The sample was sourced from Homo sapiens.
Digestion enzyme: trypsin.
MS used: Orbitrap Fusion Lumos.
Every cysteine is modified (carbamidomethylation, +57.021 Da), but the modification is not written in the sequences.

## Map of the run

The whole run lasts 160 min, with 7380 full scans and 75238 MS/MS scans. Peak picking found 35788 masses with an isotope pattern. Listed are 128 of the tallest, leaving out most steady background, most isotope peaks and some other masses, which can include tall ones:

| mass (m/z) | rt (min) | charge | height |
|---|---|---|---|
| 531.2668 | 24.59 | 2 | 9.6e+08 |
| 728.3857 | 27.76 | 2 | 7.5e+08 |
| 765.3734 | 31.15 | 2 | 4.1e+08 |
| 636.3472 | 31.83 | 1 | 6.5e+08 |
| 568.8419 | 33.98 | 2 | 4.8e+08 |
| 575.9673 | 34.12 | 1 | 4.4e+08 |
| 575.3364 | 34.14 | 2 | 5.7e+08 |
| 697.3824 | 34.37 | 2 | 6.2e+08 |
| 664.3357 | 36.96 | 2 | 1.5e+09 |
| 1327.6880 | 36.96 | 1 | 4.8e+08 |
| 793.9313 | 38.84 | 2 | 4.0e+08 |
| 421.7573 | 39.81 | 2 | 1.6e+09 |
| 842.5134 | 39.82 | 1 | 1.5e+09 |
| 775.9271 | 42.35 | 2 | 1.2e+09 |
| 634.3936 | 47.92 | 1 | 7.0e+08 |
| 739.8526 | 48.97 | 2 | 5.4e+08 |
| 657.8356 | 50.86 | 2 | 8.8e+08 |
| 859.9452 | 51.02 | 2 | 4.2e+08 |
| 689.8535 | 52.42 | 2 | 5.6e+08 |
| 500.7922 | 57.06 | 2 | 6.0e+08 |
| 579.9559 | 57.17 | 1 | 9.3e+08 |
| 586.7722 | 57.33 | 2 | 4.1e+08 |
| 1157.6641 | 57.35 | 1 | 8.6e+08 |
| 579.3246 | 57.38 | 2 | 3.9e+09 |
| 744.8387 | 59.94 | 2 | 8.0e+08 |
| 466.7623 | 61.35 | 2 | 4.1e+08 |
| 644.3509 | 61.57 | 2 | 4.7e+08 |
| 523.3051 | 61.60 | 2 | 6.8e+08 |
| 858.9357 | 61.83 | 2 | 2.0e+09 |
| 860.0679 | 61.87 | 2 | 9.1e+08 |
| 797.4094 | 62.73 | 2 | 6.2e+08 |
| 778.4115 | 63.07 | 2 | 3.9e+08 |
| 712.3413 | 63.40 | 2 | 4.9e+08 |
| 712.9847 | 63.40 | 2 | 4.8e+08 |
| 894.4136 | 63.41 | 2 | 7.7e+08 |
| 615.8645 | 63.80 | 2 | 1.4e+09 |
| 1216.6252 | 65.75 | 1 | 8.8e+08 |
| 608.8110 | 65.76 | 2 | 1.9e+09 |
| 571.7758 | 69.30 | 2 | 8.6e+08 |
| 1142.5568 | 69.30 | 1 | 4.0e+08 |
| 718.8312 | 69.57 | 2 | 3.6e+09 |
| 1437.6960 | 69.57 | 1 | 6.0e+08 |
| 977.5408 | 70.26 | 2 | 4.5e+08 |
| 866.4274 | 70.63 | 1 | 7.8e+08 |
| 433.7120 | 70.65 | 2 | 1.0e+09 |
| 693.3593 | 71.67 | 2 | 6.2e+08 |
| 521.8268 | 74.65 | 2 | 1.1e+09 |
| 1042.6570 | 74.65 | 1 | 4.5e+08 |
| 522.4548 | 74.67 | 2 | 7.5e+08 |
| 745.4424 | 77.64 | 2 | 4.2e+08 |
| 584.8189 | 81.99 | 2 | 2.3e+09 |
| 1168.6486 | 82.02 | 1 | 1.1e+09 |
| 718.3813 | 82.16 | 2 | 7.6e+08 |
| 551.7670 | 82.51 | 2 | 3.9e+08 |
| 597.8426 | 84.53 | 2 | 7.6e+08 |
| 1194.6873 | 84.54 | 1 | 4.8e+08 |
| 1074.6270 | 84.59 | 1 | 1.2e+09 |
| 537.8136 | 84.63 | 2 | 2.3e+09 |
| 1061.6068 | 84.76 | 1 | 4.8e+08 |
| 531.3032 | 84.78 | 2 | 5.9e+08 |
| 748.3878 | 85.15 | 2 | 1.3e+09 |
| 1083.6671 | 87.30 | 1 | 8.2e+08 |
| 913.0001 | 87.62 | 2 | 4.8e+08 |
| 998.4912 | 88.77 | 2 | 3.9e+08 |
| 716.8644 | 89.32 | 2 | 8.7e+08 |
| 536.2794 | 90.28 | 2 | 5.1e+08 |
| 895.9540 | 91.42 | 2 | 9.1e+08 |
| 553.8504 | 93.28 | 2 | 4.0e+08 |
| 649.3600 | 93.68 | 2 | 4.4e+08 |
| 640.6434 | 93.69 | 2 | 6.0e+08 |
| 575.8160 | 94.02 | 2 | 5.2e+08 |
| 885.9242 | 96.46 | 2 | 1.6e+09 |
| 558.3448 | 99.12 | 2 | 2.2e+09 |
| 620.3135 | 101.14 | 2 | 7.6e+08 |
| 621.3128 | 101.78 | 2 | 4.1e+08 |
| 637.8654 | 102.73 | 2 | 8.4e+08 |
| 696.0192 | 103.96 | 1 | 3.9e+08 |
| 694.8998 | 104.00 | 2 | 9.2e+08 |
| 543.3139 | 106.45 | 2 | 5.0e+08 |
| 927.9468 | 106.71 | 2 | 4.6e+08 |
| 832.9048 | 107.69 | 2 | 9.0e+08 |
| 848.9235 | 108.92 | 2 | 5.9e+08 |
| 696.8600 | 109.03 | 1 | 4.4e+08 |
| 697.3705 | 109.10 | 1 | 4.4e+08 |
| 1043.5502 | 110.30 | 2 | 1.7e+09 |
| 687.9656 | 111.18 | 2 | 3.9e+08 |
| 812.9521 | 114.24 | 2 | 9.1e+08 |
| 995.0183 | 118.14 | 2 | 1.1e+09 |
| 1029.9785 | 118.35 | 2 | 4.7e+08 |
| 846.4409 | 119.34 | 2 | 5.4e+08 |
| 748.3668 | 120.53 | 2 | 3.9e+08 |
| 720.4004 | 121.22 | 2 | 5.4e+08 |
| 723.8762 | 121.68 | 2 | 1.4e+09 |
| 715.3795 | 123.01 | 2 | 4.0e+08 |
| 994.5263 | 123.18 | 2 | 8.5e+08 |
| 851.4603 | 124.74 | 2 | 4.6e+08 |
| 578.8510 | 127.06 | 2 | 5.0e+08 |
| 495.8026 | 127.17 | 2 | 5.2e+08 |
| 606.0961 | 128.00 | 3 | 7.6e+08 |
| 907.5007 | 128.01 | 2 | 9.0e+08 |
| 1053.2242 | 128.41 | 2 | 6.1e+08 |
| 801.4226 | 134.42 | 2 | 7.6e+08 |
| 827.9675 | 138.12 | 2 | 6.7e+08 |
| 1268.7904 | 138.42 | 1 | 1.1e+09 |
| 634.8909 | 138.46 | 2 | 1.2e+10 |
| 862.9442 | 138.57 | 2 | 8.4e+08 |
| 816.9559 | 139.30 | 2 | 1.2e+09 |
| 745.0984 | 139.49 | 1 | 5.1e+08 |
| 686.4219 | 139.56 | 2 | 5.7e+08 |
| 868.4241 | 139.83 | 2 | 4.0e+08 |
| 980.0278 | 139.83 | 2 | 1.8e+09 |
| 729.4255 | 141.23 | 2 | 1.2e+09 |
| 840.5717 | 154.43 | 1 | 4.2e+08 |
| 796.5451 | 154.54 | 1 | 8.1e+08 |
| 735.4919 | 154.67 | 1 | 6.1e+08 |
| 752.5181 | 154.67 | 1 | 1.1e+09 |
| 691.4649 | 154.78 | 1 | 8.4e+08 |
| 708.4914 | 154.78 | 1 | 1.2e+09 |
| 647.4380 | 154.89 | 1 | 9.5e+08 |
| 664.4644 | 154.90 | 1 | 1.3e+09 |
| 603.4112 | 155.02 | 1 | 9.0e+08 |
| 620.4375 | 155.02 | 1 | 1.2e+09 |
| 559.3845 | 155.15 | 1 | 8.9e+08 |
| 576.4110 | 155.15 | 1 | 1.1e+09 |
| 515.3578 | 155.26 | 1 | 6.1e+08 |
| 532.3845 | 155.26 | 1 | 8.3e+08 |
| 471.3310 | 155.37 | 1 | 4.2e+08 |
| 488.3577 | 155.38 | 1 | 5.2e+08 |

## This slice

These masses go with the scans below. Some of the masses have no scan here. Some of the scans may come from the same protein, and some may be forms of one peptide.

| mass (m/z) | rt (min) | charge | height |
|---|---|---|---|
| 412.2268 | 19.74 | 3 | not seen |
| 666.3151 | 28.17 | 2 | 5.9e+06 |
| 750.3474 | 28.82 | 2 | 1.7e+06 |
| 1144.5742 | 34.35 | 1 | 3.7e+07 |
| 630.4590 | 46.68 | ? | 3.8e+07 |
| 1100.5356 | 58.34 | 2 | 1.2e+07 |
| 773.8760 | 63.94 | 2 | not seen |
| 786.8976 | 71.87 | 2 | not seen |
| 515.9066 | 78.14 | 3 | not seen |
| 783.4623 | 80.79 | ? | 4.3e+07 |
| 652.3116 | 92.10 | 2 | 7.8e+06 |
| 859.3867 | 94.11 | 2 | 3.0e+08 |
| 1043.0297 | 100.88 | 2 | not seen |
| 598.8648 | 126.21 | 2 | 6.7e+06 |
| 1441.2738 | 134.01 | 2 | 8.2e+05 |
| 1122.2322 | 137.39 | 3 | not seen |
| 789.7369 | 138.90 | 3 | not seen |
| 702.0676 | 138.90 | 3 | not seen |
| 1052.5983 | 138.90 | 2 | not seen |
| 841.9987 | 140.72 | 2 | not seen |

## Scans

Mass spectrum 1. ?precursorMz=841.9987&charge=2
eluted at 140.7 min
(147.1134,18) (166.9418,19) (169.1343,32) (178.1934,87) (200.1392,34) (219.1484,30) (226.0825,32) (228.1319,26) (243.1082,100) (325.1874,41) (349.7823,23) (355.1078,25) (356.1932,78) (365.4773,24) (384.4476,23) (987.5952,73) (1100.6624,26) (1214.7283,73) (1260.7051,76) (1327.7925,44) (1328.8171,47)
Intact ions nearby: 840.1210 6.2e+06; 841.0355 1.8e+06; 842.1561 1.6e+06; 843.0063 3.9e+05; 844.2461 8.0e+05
Suggested sequence: NQLLNIFVRPSLVAV
Confidence: fairly confident
Marked peaks: 200.1392 [internal LN-CO], 226.0825 [b(2)-NH3], 228.1319 [internal LN], 243.1082 [b(2)], 356.1932 [b(3)], 987.5952 [y(9)], 1100.6624 [y(10)], 1214.7283 [y(11)], 1327.7925 [y(12)]

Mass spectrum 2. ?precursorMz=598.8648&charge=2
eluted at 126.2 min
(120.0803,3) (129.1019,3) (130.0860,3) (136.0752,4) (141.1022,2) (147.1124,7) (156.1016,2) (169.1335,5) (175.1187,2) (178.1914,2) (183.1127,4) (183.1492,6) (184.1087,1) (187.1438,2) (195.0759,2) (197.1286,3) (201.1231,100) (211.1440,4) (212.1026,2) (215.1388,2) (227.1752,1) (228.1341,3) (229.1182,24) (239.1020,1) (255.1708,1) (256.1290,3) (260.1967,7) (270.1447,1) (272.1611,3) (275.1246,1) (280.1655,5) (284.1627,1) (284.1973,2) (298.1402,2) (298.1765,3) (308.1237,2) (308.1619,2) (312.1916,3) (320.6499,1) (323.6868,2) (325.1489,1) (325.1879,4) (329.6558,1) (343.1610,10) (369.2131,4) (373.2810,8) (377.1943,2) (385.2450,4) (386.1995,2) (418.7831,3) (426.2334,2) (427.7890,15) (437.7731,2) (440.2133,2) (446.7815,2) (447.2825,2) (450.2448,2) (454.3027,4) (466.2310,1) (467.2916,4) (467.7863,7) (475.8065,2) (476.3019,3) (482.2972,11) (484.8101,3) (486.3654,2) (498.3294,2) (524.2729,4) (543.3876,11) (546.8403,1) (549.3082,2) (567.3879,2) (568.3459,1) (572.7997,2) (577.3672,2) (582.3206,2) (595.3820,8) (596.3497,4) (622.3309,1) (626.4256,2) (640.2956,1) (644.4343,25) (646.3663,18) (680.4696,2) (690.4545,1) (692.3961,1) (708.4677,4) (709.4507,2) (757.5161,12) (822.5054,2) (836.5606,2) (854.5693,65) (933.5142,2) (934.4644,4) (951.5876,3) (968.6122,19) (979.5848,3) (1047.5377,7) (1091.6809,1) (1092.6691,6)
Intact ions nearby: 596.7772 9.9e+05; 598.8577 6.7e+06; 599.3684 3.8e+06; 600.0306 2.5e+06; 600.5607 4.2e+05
Suggested sequence: DINPLTGIILK
Confidence: confident
Marked peaks: 129.1019 [y(1)-H2O], 130.0860 [y(1)-NH3], 147.1124 [y(1)], 183.1492 [internal PL-CO], 184.1087 [internal NP-CO], 187.1438 [internal LT-CO], 197.1286 [internal LT-H2O], 201.1231 [a(2)], 211.1440 [internal PL], 212.1026 [internal NP], 215.1388 [internal LT], 227.1752 [internal II], 228.1341 [internal IN], 229.1182 [b(2)], 260.1967 [y(2)], 272.1611 [internal LTG], 284.1973 [internal GII], 312.1916 [internal PLT], 325.1489 [b(3)-H2O], 325.1879 [internal INP], 343.1610 [b(3)], 369.2131 [internal PLTG], 373.2810 [y(3)], 385.2450 [internal LTGI], 418.7831 [y(8)-H2O^2], 426.2334 [internal NPLT], 427.7890 [y(8)^2], 440.2133 [b(4)], 475.8065 [y(9)-H2O^2], 476.3019 [y(9)-NH3^2], 482.2972 [internal PLTGI], 484.8101 [y(9)^2], 486.3654 [y(4)], 543.3876 [y(5)], 595.3820 [internal PLTGII], 626.4256 [y(6)-H2O], 644.4343 [y(6)], 757.5161 [y(7)], 836.5606 [y(8)-H2O], 854.5693 [y(8)], 951.5876 [y(9)-NH3], 968.6122 [y(9)]

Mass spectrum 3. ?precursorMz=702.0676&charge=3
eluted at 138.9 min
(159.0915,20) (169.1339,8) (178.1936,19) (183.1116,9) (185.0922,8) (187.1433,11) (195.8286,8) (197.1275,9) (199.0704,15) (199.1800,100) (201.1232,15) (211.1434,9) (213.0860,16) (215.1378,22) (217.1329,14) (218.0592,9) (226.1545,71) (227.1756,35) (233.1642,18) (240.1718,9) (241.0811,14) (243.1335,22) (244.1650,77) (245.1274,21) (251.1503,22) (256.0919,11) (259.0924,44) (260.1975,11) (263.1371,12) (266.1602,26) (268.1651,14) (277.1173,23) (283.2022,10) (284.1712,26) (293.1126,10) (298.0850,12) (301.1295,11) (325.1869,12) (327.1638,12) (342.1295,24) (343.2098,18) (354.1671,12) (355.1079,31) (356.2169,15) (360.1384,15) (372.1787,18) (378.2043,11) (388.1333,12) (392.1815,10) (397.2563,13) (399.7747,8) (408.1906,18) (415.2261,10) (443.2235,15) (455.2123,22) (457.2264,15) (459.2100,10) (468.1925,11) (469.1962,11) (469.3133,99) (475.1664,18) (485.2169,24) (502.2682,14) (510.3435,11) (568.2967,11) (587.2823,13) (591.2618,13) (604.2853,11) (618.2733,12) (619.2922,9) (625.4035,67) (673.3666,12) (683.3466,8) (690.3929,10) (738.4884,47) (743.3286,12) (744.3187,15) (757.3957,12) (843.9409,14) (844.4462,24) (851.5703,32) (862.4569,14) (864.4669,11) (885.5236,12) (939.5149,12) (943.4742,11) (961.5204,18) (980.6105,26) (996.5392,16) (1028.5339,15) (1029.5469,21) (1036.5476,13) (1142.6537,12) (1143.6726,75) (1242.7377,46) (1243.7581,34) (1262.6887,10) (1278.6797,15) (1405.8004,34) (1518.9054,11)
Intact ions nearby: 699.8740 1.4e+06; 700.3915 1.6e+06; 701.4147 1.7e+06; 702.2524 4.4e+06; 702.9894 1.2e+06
Suggested sequence: ILEETLYVYELLGVPKPK
Confidence: confident
Marked peaks: 199.1800 [a(2)], 226.1545 [y(2)-H2O], 227.1756 [b(2)], 244.1650 [y(2)], 342.1295 [internal EET-H2O], 354.1671 [internal LEE-H2O], 356.2169 [b(3)], 360.1384 [internal EET], 372.1787 [internal LEE], 378.2043 [internal TLY], 392.1815 [internal VYE], 469.3133 [y(4)], 568.2967 [b(5)-H2O], 625.4035 [y(6)], 738.4884 [y(7)], 844.4462 [b(7)-H2O], 851.5703 [y(8)], 862.4569 [b(7)], 939.5149 [y(16)^2], 961.5204 [b(8)], 980.6105 [y(9)], 1143.6726 [y(10)], 1242.7377 [y(11)], 1405.8004 [y(12)], 1518.9054 [y(13)]

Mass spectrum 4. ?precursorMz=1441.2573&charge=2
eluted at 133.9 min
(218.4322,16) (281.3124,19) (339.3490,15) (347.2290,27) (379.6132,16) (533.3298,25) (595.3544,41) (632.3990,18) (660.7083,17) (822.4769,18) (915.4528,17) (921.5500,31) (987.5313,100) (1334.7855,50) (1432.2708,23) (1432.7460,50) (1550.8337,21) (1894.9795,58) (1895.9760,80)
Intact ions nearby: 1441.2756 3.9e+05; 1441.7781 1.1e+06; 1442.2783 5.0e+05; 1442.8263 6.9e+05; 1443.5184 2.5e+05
Suggested sequence: RPLIDQVVQTALSETQDPEEVSVTVK
Confidence: fairly confident
Marked peaks: 347.2290 [y(3)], 533.3298 [y(5)], 595.3544 [b(5)], 632.3990 [y(6)], 822.4769 [b(7)], 921.5500 [b(8)], 987.5313 [y(9)], 1334.7855 [b(12)], 1432.2708 [parent-H2O^2], 1432.7460 [parent-NH3^2], 1550.8337 [b(14)], 1894.9795 [b(17)], 1895.9760 [b(17)+i]

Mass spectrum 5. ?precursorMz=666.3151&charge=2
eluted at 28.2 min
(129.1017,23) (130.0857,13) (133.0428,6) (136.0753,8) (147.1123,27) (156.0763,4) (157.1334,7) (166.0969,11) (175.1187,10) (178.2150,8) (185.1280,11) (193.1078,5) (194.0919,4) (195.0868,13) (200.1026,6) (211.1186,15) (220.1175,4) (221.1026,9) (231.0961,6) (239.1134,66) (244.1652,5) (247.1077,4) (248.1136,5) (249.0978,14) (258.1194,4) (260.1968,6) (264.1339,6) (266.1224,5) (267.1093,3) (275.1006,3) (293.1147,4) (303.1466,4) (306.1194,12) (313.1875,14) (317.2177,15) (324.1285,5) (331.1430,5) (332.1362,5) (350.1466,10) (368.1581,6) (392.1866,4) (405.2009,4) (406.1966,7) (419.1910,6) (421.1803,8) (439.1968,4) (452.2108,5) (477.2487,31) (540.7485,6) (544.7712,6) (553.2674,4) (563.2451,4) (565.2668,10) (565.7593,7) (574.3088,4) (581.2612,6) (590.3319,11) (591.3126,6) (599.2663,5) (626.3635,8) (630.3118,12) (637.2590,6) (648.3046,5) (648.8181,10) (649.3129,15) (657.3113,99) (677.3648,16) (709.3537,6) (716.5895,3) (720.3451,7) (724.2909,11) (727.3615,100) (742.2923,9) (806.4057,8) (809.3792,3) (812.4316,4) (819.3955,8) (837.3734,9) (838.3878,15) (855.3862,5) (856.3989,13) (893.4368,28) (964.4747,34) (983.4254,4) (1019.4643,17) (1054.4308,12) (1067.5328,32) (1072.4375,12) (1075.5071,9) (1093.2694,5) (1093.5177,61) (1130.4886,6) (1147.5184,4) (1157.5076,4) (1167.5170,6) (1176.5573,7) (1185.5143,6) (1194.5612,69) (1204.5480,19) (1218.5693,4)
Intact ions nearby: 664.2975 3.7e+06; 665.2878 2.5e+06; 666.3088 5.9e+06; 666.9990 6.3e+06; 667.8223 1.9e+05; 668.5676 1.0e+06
Suggested sequence: HTEASESLCGLK
Confidence: confident
Marked peaks: 129.1017 [y(1)-H2O], 130.0857 [y(1)-NH3], 133.0428 [immonium C(cam)], 147.1123 [y(1)], 211.1186 [a(2)], 221.1026 [b(2)-H2O], 231.0961 [internal TE], 239.1134 [b(2)], 260.1968 [y(2)], 317.2177 [y(3)], 331.1430 [internal LCG], 350.1466 [b(3)-H2O], 368.1581 [b(3)], 419.1910 [b(8)-H2O^2], 421.1803 [b(4)-H2O], 439.1968 [b(4)], 477.2487 [y(4)], 590.3319 [y(5)], 637.2590 [b(6)-H2O], 657.3113 [parent-H2O^2], 677.3648 [y(6)], 724.2909 [b(7)-H2O], 742.2923 [b(7)], 806.4057 [y(7)], 837.3734 [b(8)-H2O], 855.3862 [b(8)], 893.4368 [y(8)], 964.4747 [y(9)], 1054.4308 [b(10)-H2O], 1072.4375 [b(10)], 1075.5071 [y(10)-H2O], 1093.5177 [y(10)], 1167.5170 [b(11)-H2O], 1176.5573 [y(11)-H2O], 1185.5143 [b(11)], 1194.5612 [y(11)]

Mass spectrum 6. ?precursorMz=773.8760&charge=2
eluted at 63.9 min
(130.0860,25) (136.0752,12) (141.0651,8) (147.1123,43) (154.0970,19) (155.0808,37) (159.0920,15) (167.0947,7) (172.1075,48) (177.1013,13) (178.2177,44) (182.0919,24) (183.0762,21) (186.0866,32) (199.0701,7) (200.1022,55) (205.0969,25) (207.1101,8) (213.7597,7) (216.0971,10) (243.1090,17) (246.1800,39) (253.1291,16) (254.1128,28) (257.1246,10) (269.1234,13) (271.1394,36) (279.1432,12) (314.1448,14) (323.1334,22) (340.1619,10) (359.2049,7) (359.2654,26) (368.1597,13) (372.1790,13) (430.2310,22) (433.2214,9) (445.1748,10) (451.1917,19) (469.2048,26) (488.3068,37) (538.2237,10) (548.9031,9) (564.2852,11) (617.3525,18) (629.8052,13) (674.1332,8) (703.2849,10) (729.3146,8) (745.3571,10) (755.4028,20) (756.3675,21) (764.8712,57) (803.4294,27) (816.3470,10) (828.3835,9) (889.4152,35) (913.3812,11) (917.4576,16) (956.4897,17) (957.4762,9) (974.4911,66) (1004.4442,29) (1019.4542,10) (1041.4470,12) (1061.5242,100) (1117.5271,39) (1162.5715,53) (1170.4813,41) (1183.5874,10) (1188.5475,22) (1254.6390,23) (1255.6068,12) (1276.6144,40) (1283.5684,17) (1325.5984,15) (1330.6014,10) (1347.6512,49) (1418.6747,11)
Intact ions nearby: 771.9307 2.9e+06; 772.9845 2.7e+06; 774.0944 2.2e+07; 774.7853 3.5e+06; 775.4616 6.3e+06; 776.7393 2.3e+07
Suggested sequence: QAANTSGNWEELVK
Confidence: confident
Marked peaks: 130.0860 [y(1)-NH3], 147.1123 [y(1)], 159.0920 [immonium W], 172.1075 [a(2)], 182.0919 [b(2)-H2O], 183.0762 [b(2)-NH3], 186.0866 [internal AN], 200.1022 [b(2)], 216.0971 [internal NT], 246.1800 [y(2)], 253.1291 [b(3)-H2O], 254.1128 [b(3)-NH3], 257.1246 [internal AAN], 271.1394 [b(3)], 359.2654 [y(3)], 368.1597 [b(4)-NH3], 372.1790 [internal EEL], 469.2048 [b(5)-NH3], 488.3068 [y(4)], 617.3525 [y(5)], 629.8052 [y(11)-H2O^2], 764.8712 [parent-H2O^2], 803.4294 [y(6)], 913.3812 [b(9)-NH3], 956.4897 [y(8)-H2O], 974.4911 [y(8)], 1061.5242 [y(9)], 1162.5715 [y(10)], 1170.4813 [b(11)-H2O], 1276.6144 [y(11)], 1283.5684 [b(12)-H2O], 1347.6512 [y(12)]

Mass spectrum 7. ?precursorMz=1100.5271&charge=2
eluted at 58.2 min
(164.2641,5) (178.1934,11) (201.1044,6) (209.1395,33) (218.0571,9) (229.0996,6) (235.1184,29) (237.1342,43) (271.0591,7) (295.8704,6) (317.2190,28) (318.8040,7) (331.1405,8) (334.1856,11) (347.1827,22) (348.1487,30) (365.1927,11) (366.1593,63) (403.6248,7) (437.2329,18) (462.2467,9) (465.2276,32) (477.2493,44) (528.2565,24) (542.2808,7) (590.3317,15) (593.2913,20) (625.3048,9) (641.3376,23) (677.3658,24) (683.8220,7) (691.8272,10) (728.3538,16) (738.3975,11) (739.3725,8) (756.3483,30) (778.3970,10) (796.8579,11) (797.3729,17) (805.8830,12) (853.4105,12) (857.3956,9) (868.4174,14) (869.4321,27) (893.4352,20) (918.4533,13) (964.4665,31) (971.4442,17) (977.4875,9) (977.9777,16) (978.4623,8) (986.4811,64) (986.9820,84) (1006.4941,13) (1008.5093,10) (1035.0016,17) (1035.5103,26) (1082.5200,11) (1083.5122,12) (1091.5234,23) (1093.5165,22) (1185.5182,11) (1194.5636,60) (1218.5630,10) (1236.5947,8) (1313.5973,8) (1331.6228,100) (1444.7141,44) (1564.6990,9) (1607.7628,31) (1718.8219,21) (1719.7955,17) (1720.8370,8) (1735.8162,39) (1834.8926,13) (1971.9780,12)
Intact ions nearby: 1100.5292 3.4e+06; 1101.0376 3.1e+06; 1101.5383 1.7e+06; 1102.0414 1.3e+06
Compared with scan 5, the neutral mass is about 868.42 Da heavier. Shared peaks include scan 5's y(3), y(4), y(5), y(6), y(8), y(9), y(10) and y(11). Moved by the same mass: scan 5's b(3) to 1236.5947 (b(10) here).
Suggested sequence: MPHVQYIHTEASESLCGLK
Confidence: confident
Marked peaks: 201.1044 [a(2)], 209.1395 [internal HV-CO], 218.0571 [internal CG], 229.0996 [b(2)], 235.1184 [internal PH], 237.1342 [internal HV], 317.2190 [y(3)], 331.1405 [internal LCG], 334.1856 [internal PHV], 348.1487 [b(3)-H2O], 365.1927 [internal HVQ], 366.1593 [b(3)], 437.2329 [a(4)], 462.2467 [internal PHVQ], 465.2276 [b(4)], 477.2493 [y(4)], 528.2565 [internal HVQY], 590.3317 [y(5)], 593.2913 [b(5)], 625.3048 [internal PHVQY], 677.3658 [y(6)], 728.3538 [a(6)], 756.3483 [b(6)], 796.8579 [b(14)-H2O^2], 853.4105 [b(15)-H2O^2], 868.4174 [y(15)^2], 869.4321 [b(7)], 893.4352 [y(8)], 964.4665 [y(9)], 977.4875 [y(17)-H2O^2], 977.9777 [y(17)-NH3^2], 986.4811 [y(17)^2], 986.9820 [y(17)^2+i], 1006.4941 [b(8)], 1035.0016 [y(18)^2], 1035.5103 [y(18)^2+i], 1091.5234 [parent-H2O^2], 1093.5165 [y(10)], 1194.5636 [y(11)], 1218.5630 [b(10)-H2O], 1236.5947 [b(10)], 1313.5973 [y(12)-H2O], 1331.6228 [y(12)], 1444.7141 [y(13)], 1607.7628 [y(14)], 1718.8219 [y(15)-NH3], 1735.8162 [y(15)], 1834.8926 [y(16)], 1971.9780 [y(17)]

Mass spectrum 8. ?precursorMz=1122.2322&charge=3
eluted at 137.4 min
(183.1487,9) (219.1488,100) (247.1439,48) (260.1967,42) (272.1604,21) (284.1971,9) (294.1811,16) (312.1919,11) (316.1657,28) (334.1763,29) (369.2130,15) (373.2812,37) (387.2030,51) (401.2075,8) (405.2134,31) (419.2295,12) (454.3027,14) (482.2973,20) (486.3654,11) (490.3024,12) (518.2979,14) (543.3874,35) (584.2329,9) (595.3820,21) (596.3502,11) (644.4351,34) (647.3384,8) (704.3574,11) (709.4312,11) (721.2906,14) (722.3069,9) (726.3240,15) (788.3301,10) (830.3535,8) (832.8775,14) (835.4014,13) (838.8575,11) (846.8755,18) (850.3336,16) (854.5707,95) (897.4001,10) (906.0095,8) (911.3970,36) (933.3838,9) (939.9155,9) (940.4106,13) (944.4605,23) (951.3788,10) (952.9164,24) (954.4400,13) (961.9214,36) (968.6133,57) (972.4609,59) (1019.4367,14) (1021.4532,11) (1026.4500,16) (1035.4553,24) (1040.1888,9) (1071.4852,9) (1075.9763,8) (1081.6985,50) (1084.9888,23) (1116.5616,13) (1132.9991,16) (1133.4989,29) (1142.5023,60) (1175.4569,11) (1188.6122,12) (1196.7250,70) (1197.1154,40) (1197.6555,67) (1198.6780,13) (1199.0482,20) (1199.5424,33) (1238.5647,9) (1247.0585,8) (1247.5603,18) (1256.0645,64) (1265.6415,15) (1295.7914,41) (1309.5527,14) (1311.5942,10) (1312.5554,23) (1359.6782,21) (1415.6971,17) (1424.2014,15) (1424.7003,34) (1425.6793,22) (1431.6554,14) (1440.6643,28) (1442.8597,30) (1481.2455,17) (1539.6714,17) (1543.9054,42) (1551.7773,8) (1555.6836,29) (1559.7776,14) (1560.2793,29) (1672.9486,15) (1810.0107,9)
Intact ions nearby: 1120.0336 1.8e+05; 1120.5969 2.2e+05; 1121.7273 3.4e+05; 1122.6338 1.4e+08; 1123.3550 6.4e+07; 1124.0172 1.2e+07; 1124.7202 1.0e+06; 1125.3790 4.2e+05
Relative to scan 2, the neutral mass is about 2167.96 Da heavier. The peaks in common include scan 2's y(2), y(3), y(4), y(5), y(6), y(8) and y(9).
Suggested sequence: FVSAIEGMHPNQEDHETFVDINPLTGIILK
Confidence: confident
Marked peaks: 219.1488 [a(2)], 247.1439 [b(2)], 260.1967 [y(2)], 272.1604 [internal SAI], 284.1971 [internal GII], 294.1811 [internal PLT-H2O], 312.1919 [internal PLT], 316.1657 [b(3)-H2O], 334.1763 [b(3)], 369.2130 [internal PLTG], 373.2812 [y(3)], 387.2030 [b(4)-H2O], 405.2134 [b(4)], 482.2973 [internal PLTGI], 486.3654 [y(4)], 490.3024 [a(5)], 518.2979 [b(5)], 543.3874 [y(5)], 584.2329 [internal PNQED], 595.3820 [internal PLTGII], 644.4351 [y(6)], 647.3384 [b(6)], 704.3574 [b(7)], 721.2906 [internal PNQEDH], 835.4014 [b(8)], 846.8755 [b(15)^2], 854.5707 [y(8)], 911.3970 [b(16)^2], 944.4605 [a(9)], 952.9164 [b(17)-H2O^2], 961.9214 [b(17)^2], 968.6133 [y(9)], 972.4609 [b(9)], 1026.4500 [b(18)-H2O^2], 1035.4553 [b(18)^2], 1040.1888 [y(28)^3], 1075.9763 [b(19)-H2O^2], 1081.6985 [y(10)], 1084.9888 [b(19)^2], 1116.5616 [parent-NH3^3], 1133.4989 [b(20)-H2O^2], 1142.5023 [b(20)^2], 1188.6122 [y(21)-NH3^2], 1196.7250 [y(11)], 1197.1154 [y(21)^2], 1199.0482 [b(21)^2], 1199.5424 [b(21)^2+i], 1247.0585 [b(22)-H2O^2], 1247.5603 [b(22)-NH3^2], 1256.0645 [b(22)^2], 1265.6415 [y(22)^2], 1295.7914 [y(12)], 1359.6782 [y(24)^2], 1415.6971 [y(25)-NH3^2], 1424.2014 [y(25)^2], 1424.7003 [y(25)^2+i], 1431.6554 [b(26)-NH3^2], 1440.6643 [b(13)], 1442.8597 [y(13)], 1543.9054 [y(14)], 1555.6836 [b(14)], 1559.7776 [y(28)^2], 1560.2793 [y(28)^2+i], 1672.9486 [y(15)], 1810.0107 [y(16)]

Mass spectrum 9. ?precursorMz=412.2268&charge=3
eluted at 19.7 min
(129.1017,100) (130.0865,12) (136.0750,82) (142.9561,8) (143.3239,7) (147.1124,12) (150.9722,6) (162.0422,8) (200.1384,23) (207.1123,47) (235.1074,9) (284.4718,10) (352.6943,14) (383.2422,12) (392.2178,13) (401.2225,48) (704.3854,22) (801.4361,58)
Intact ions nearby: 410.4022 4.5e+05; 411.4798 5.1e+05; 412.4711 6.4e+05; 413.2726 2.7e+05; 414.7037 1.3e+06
Suggested sequence: AYAKPPSHHVK
Confidence: confident
Marked peaks: 129.1017 [y(1)-H2O], 130.0865 [y(1)-NH3], 136.0750 [immonium Y], 147.1124 [y(1)], 200.1384 [internal AK], 207.1123 [a(2)], 235.1074 [b(2)], 352.6943 [y(6)^2], 383.2422 [y(3)], 392.2178 [y(7)-H2O^2], 401.2225 [y(7)^2], 704.3854 [y(6)], 801.4361 [y(7)]

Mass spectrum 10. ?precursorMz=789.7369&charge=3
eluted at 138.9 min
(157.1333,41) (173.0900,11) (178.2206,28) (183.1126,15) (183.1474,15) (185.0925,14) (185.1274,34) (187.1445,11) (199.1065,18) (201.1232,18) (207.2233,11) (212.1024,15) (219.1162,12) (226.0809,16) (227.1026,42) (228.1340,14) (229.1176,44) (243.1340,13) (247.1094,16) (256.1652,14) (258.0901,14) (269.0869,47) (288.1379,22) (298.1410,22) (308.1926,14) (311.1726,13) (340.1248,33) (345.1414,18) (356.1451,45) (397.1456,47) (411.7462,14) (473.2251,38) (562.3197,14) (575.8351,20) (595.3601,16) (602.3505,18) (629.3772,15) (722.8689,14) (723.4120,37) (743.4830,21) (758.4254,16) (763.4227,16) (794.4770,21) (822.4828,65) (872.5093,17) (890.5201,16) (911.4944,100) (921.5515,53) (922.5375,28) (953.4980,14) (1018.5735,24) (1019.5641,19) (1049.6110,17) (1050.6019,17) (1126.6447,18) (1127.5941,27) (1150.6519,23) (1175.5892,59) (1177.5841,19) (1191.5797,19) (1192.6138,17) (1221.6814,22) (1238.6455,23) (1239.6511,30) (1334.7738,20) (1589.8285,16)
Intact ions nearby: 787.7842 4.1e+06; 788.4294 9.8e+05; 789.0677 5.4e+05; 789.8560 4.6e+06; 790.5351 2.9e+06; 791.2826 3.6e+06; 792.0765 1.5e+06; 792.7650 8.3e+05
Compared with scan 4, the neutral mass is about 514.31 Da lighter. Shared peaks include that scan's b(5), b(7), b(8) and b(12). Moved by the same mass: scan 4's y(9) to 473.2251 (y(4) here).
Suggested sequence: RPLIDQVVQTALSETQDPEEV
Confidence: fairly confident
Marked peaks: 229.1176 [y(2)-H2O], 345.1414 [internal TQD], 356.1451 [internal PEE], 411.7462 [b(7)^2], 473.2251 [y(4)], 575.8351 [b(10)^2], 595.3601 [b(5)], 602.3505 [b(11)-H2O^2], 723.4120 [b(6)], 822.4828 [b(7)], 921.5515 [b(8)], 1049.6110 [b(9)], 1150.6519 [b(10)], 1221.6814 [b(11)], 1334.7738 [b(12)]

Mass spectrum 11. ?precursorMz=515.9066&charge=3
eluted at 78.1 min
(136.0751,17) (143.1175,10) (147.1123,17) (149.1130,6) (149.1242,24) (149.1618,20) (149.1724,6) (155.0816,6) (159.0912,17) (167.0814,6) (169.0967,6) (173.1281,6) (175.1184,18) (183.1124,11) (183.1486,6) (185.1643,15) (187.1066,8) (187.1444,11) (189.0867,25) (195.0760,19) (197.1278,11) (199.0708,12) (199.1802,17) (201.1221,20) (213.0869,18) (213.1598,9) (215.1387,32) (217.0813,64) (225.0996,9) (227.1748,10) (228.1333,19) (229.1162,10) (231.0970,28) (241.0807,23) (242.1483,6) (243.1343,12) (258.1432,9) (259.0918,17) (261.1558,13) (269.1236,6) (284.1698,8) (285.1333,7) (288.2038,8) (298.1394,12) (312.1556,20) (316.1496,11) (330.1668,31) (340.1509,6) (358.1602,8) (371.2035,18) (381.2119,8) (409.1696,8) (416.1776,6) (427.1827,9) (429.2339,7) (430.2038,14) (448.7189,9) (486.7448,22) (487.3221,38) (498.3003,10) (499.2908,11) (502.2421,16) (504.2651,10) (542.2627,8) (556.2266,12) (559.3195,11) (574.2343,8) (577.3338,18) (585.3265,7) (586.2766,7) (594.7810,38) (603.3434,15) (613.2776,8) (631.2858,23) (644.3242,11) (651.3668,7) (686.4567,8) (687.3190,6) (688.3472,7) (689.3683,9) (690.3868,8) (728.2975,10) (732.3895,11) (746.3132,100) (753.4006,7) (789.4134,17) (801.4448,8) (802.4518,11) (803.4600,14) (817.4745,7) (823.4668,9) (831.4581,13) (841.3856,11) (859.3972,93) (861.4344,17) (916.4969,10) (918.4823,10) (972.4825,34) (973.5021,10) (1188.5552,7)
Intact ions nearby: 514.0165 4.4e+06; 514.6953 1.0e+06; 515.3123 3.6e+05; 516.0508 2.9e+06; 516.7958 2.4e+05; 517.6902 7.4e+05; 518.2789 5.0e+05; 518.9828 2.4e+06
Suggested sequence: EEVSEILDEMSHK
Confidence: confident
Marked peaks: 147.1123 [y(1)], 169.0967 [internal VS-H2O], 187.1066 [internal VS], 189.0867 [internal SE-CO], 199.0708 [internal SE-H2O], 199.1802 [internal IL-CO], 201.1221 [internal EV-CO], 215.1387 [internal EI-CO], 217.0813 [internal SE], 225.0996 [internal SH], 227.1748 [internal IL], 229.1162 [internal EV], 231.0970 [a(2)], 241.0807 [b(2)-H2O], 243.1343 [internal EI], 259.0918 [b(2)], 284.1698 [y(2)], 316.1496 [y(5)^2], 330.1668 [a(3)], 340.1509 [b(3)-H2O], 358.1602 [b(3)], 371.2035 [y(3)], 427.1827 [b(4)-H2O], 429.2339 [internal VSEI], 430.2038 [y(7)^2], 486.7448 [y(8)^2], 502.2421 [y(4)], 542.2627 [y(9)-H2O^2], 556.2266 [b(5)-H2O], 574.2343 [b(5)], 594.7810 [y(10)^2], 613.2776 [y(5)-H2O], 631.2858 [y(5)], 687.3190 [b(6)], 728.2975 [y(6)-H2O], 746.3132 [y(6)], 841.3856 [y(7)-H2O], 859.3972 [y(7)], 972.4825 [y(8)], 1188.5552 [y(10)]

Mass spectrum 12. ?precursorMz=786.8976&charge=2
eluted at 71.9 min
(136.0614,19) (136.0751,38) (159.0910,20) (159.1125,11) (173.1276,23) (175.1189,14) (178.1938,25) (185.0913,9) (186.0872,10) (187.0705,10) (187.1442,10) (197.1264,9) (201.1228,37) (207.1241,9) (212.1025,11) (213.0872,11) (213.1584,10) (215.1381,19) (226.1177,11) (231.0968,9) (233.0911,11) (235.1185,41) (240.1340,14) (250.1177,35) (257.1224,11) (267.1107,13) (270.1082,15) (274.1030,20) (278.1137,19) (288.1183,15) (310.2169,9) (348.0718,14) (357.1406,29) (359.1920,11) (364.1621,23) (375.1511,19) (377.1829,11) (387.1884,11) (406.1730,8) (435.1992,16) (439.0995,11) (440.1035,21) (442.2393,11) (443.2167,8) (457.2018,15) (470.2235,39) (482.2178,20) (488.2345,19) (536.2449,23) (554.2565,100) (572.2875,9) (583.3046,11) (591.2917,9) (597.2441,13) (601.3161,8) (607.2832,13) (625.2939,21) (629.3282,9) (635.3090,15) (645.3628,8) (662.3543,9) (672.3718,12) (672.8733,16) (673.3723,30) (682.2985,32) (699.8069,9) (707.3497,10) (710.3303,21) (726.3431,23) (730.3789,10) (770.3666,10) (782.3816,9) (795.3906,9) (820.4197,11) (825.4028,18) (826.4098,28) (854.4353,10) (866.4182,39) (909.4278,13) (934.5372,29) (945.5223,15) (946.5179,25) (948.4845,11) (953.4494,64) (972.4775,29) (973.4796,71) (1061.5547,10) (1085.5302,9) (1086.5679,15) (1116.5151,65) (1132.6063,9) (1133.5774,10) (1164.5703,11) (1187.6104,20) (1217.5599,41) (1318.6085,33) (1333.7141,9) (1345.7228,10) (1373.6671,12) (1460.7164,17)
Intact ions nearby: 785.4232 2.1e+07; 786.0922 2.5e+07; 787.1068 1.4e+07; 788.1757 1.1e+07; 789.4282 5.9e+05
Suggested sequence: ISGETIFVTAPHEAT
Confidence: confident
Marked peaks: 173.1276 [a(2)], 201.1228 [b(2)], 240.1340 [b(3)-H2O], 270.1082 [internal GET-H2O], 274.1030 [internal SGE], 288.1183 [internal GET], 359.1920 [a(4)], 364.1621 [internal PHE], 375.1511 [internal SGET], 387.1884 [b(4)], 435.1992 [internal APHE], 457.2018 [y(4)], 470.2235 [b(5)-H2O], 488.2345 [b(5)], 536.2449 [y(5)-H2O], 554.2565 [y(5)], 583.3046 [b(6)-H2O], 601.3161 [b(6)], 607.2832 [y(6)-H2O], 625.2939 [y(6)], 726.3431 [y(7)], 730.3789 [b(7)-H2O], 825.4028 [y(8)], 972.4775 [y(9)]

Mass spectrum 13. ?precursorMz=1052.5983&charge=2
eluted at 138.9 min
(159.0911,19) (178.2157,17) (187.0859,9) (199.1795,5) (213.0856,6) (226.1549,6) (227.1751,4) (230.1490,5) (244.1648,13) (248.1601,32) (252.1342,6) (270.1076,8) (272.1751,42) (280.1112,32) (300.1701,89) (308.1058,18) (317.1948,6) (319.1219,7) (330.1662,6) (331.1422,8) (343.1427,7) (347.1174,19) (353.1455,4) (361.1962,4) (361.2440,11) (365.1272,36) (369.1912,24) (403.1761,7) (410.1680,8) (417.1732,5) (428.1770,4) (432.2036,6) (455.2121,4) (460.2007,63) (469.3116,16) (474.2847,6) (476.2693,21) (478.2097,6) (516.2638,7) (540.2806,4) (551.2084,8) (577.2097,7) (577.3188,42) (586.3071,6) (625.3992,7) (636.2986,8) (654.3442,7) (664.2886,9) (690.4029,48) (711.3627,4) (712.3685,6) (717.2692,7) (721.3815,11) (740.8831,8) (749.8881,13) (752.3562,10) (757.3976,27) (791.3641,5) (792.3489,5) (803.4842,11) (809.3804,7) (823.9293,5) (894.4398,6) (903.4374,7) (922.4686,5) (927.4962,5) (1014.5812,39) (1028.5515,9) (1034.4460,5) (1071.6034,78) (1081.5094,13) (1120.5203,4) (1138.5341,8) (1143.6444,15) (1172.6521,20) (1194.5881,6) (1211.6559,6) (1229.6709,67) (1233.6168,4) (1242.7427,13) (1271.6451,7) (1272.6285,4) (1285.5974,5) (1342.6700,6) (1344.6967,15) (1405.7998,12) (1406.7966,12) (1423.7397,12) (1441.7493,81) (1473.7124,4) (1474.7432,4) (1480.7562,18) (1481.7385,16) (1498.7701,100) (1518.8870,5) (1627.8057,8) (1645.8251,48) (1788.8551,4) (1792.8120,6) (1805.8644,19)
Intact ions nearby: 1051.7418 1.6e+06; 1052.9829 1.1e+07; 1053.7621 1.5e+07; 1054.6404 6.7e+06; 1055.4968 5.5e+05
The same neutral mass as scan 3, at another charge and at about the same time. Recurring here: that scan's b(2), y(2), y(4), y(6), y(11), y(12) and y(13).
Suggested sequence: ILEETLYVYELLGVPKPK
Confidence: fairly confident
Marked peaks: 199.1795 [a(2)], 226.1549 [y(2)-H2O], 227.1751 [b(2)], 244.1648 [y(2)], 469.3116 [y(4)], 586.3071 [b(5)], 625.3992 [y(6)], 1242.7427 [y(11)], 1405.7998 [y(12)], 1406.7966 [y(12)+i], 1518.8870 [y(13)]
Likely co-fragmented peptide: IWCFGPDGTGPNILTDITK, charge 2, m/z 1053.02; its peaks: 248.1601 [y(2)], 300.1701 [b(2)], 361.2440 [y(3)], 460.2007 [b(3)], 476.2693 [y(4)], 577.3188 [y(5)], 664.2886 [b(5)], 690.4029 [y(6)], 803.4842 [y(7)], 1014.5812 [y(9)], 1071.6034 [y(10)], 1172.6521 [y(11)], 1229.6709 [y(12)], 1344.6967 [y(13)], 1441.7493 [y(14)], 1498.7701 [y(15)], 1805.8644 [y(17)]

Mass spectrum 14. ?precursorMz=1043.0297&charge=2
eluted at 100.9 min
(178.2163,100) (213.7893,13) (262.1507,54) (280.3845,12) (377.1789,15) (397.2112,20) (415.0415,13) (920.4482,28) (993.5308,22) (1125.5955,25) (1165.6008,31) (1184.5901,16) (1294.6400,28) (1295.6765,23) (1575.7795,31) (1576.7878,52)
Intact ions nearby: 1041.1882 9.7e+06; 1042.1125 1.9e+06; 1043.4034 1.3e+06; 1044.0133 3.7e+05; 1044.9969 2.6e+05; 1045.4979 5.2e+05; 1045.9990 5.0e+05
Suggested sequence: GPELLGSHETALFSVAVDSR
Confidence: fairly confident
Marked peaks: 262.1507 [y(2)], 377.1789 [y(3)], 397.2112 [b(4)], 920.4482 [b(9)], 993.5308 [y(9)], 1165.6008 [y(11)], 1294.6400 [y(12)], 1575.7795 [y(15)], 1576.7878 [y(15)+i]

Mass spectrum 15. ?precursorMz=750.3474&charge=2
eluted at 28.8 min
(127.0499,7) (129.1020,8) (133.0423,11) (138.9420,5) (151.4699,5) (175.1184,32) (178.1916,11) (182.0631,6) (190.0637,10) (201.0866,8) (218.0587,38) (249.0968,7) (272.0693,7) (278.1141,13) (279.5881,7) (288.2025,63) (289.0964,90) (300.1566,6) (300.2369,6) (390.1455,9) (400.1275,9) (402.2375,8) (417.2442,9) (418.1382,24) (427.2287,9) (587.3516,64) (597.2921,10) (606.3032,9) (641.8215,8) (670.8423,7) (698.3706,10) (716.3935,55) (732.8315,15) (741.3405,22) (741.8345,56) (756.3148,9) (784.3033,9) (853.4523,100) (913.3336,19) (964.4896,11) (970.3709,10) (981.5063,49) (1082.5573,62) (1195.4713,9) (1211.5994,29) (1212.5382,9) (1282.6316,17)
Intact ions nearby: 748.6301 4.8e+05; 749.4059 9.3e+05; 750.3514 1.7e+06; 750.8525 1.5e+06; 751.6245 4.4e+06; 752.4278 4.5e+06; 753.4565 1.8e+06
Suggested sequence: CGAETQHEGLELR
Confidence: confident
Marked peaks: 133.0423 [a(1)], 175.1184 [y(1)], 190.0637 [a(2)], 201.0866 [internal AE], 218.0587 [b(2)], 288.2025 [y(2)], 289.0964 [b(3)], 300.1566 [internal EGL], 390.1455 [a(4)], 400.1275 [b(4)-H2O], 417.2442 [y(3)], 418.1382 [b(4)], 427.2287 [y(7)^2], 587.3516 [y(5)], 597.2921 [y(10)-H2O^2], 606.3032 [y(10)^2], 641.8215 [y(11)^2], 716.3935 [y(6)], 741.3405 [parent-H2O^2], 741.8345 [parent-NH3^2], 784.3033 [b(7)], 853.4523 [y(7)], 964.4896 [y(8)-NH3], 970.3709 [b(9)], 981.5063 [y(8)], 1082.5573 [y(9)], 1195.4713 [b(11)-NH3], 1211.5994 [y(10)], 1282.6316 [y(11)]

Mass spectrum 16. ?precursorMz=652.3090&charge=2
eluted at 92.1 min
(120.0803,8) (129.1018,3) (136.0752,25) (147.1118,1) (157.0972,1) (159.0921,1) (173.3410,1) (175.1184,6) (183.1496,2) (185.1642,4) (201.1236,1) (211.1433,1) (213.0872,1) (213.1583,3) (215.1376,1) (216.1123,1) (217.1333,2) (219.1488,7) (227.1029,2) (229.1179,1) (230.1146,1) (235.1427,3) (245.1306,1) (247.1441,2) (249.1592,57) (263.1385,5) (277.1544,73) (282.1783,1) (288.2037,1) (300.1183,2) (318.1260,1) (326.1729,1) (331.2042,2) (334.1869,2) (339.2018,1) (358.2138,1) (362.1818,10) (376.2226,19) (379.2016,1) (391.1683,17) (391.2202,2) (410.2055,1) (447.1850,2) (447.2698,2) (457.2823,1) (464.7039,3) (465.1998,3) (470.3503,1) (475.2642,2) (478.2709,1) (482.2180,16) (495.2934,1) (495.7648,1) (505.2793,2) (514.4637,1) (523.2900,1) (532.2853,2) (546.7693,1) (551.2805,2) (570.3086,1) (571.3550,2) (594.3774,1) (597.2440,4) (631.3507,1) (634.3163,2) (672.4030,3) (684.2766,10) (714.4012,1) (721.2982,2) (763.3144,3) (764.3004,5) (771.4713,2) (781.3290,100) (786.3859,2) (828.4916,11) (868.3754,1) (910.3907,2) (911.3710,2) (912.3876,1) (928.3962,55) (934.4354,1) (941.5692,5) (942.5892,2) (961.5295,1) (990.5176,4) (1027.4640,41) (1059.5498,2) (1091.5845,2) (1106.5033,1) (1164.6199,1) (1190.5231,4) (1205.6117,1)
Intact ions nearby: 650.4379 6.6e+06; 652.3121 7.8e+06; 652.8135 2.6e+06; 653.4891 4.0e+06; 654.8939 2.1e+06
Suggested sequence: LYVFPSDFCR
Confidence: confident
Marked peaks: 120.0803 [immonium F], 136.0752 [immonium Y], 175.1184 [y(1)], 217.1333 [internal FP-CO], 219.1488 [internal VF-CO], 235.1427 [internal YV-CO], 245.1306 [internal FP], 247.1441 [internal VF], 249.1592 [a(2)], 263.1385 [internal YV], 277.1544 [b(2)], 300.1183 [internal PSD], 318.1260 [y(2)-NH3], 358.2138 [b(3)-H2O], 376.2226 [b(3)], 391.1683 [y(6)^2], 410.2055 [internal YVF], 447.1850 [internal FPSD], 464.7039 [y(7)^2], 482.2180 [y(3)], 495.2934 [a(4)], 505.2793 [b(4)-H2O], 523.2900 [b(4)], 597.2440 [y(4)], 684.2766 [y(5)], 763.3144 [y(6)-H2O], 764.3004 [y(6)-NH3], 781.3290 [y(6)], 910.3907 [y(7)-H2O], 911.3710 [y(7)-NH3], 928.3962 [y(7)], 1027.4640 [y(8)], 1190.5231 [y(9)]

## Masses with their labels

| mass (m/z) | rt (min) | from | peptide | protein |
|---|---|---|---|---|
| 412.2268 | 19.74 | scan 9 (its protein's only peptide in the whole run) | AYAKPPSHHVK | TBKBP1 (rests on one peptide) |
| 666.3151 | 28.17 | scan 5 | HTEASESLCGLK | TIMP3 |
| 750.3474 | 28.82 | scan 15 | CGAETQHEGLELR | PREB |
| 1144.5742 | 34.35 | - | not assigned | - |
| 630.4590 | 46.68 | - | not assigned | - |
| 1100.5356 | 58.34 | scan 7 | MPHVQYIHTEASESLCGLK | TIMP3 |
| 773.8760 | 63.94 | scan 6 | QAANTSGNWEELVK | CLTC |
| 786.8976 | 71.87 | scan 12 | ISGETIFVTAPHEAT | CLTC |
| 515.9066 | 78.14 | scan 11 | EEVSEILDEMSHK | GNPAT |
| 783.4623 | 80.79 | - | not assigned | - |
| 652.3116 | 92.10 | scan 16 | LYVFPSDFCR | SCARB2 |
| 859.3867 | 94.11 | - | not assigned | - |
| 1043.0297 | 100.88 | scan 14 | GPELLGSHETALFSVAVDSR | PREB |
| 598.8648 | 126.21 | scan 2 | DINPLTGIILK | SCARB2 |
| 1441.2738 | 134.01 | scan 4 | RPLIDQVVQTALSETQDPEEVSVTVK | CLTC |
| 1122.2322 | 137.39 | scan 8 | FVSAIEGMHPNQEDHETFVDINPLTGIILK | SCARB2 |
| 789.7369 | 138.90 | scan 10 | RPLIDQVVQTALSETQDPEEV | CLTC |
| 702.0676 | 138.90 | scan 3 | ILEETLYVYELLGVPKPK | GNPAT |
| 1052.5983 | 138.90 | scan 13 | ILEETLYVYELLGVPKPK | GNPAT |
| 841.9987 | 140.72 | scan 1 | NQLLNIFVRPSLVAV | GNPAT |

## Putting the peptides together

- Scans 1, 3, 11 and 13: 3 peptides of Dihydroxyacetone phosphate acyltransferase (GNPAT, O15228). These scans cover residues 101-113, 287-304 and 483-497 of its 680 residues.
- Scans 2, 8 and 16: 3 peptides of Lysosome membrane protein 2 (SCARB2, Q14108). These scans cover residues 266-275 and 349-378 of its 478 residues.
- Scans 4, 6, 10 and 12: 4 peptides of Clathrin heavy chain 1 (CLTC, Q00610). These scans cover residues 298-312, 968-993 and 1142-1155 of its 1675 residues.
- Scans 5 and 7: 2 peptides of Metalloproteinase inhibitor 3 (TIMP3, P35625). These scans cover residues 76-94 of its 211 residues.
- Scans 14 and 15: 2 peptides of Guanine nucleotide-exchange factor SEC12 (PREB, Q9HCU5). These scans cover residues 128-140 and 358-377 of its 417 residues.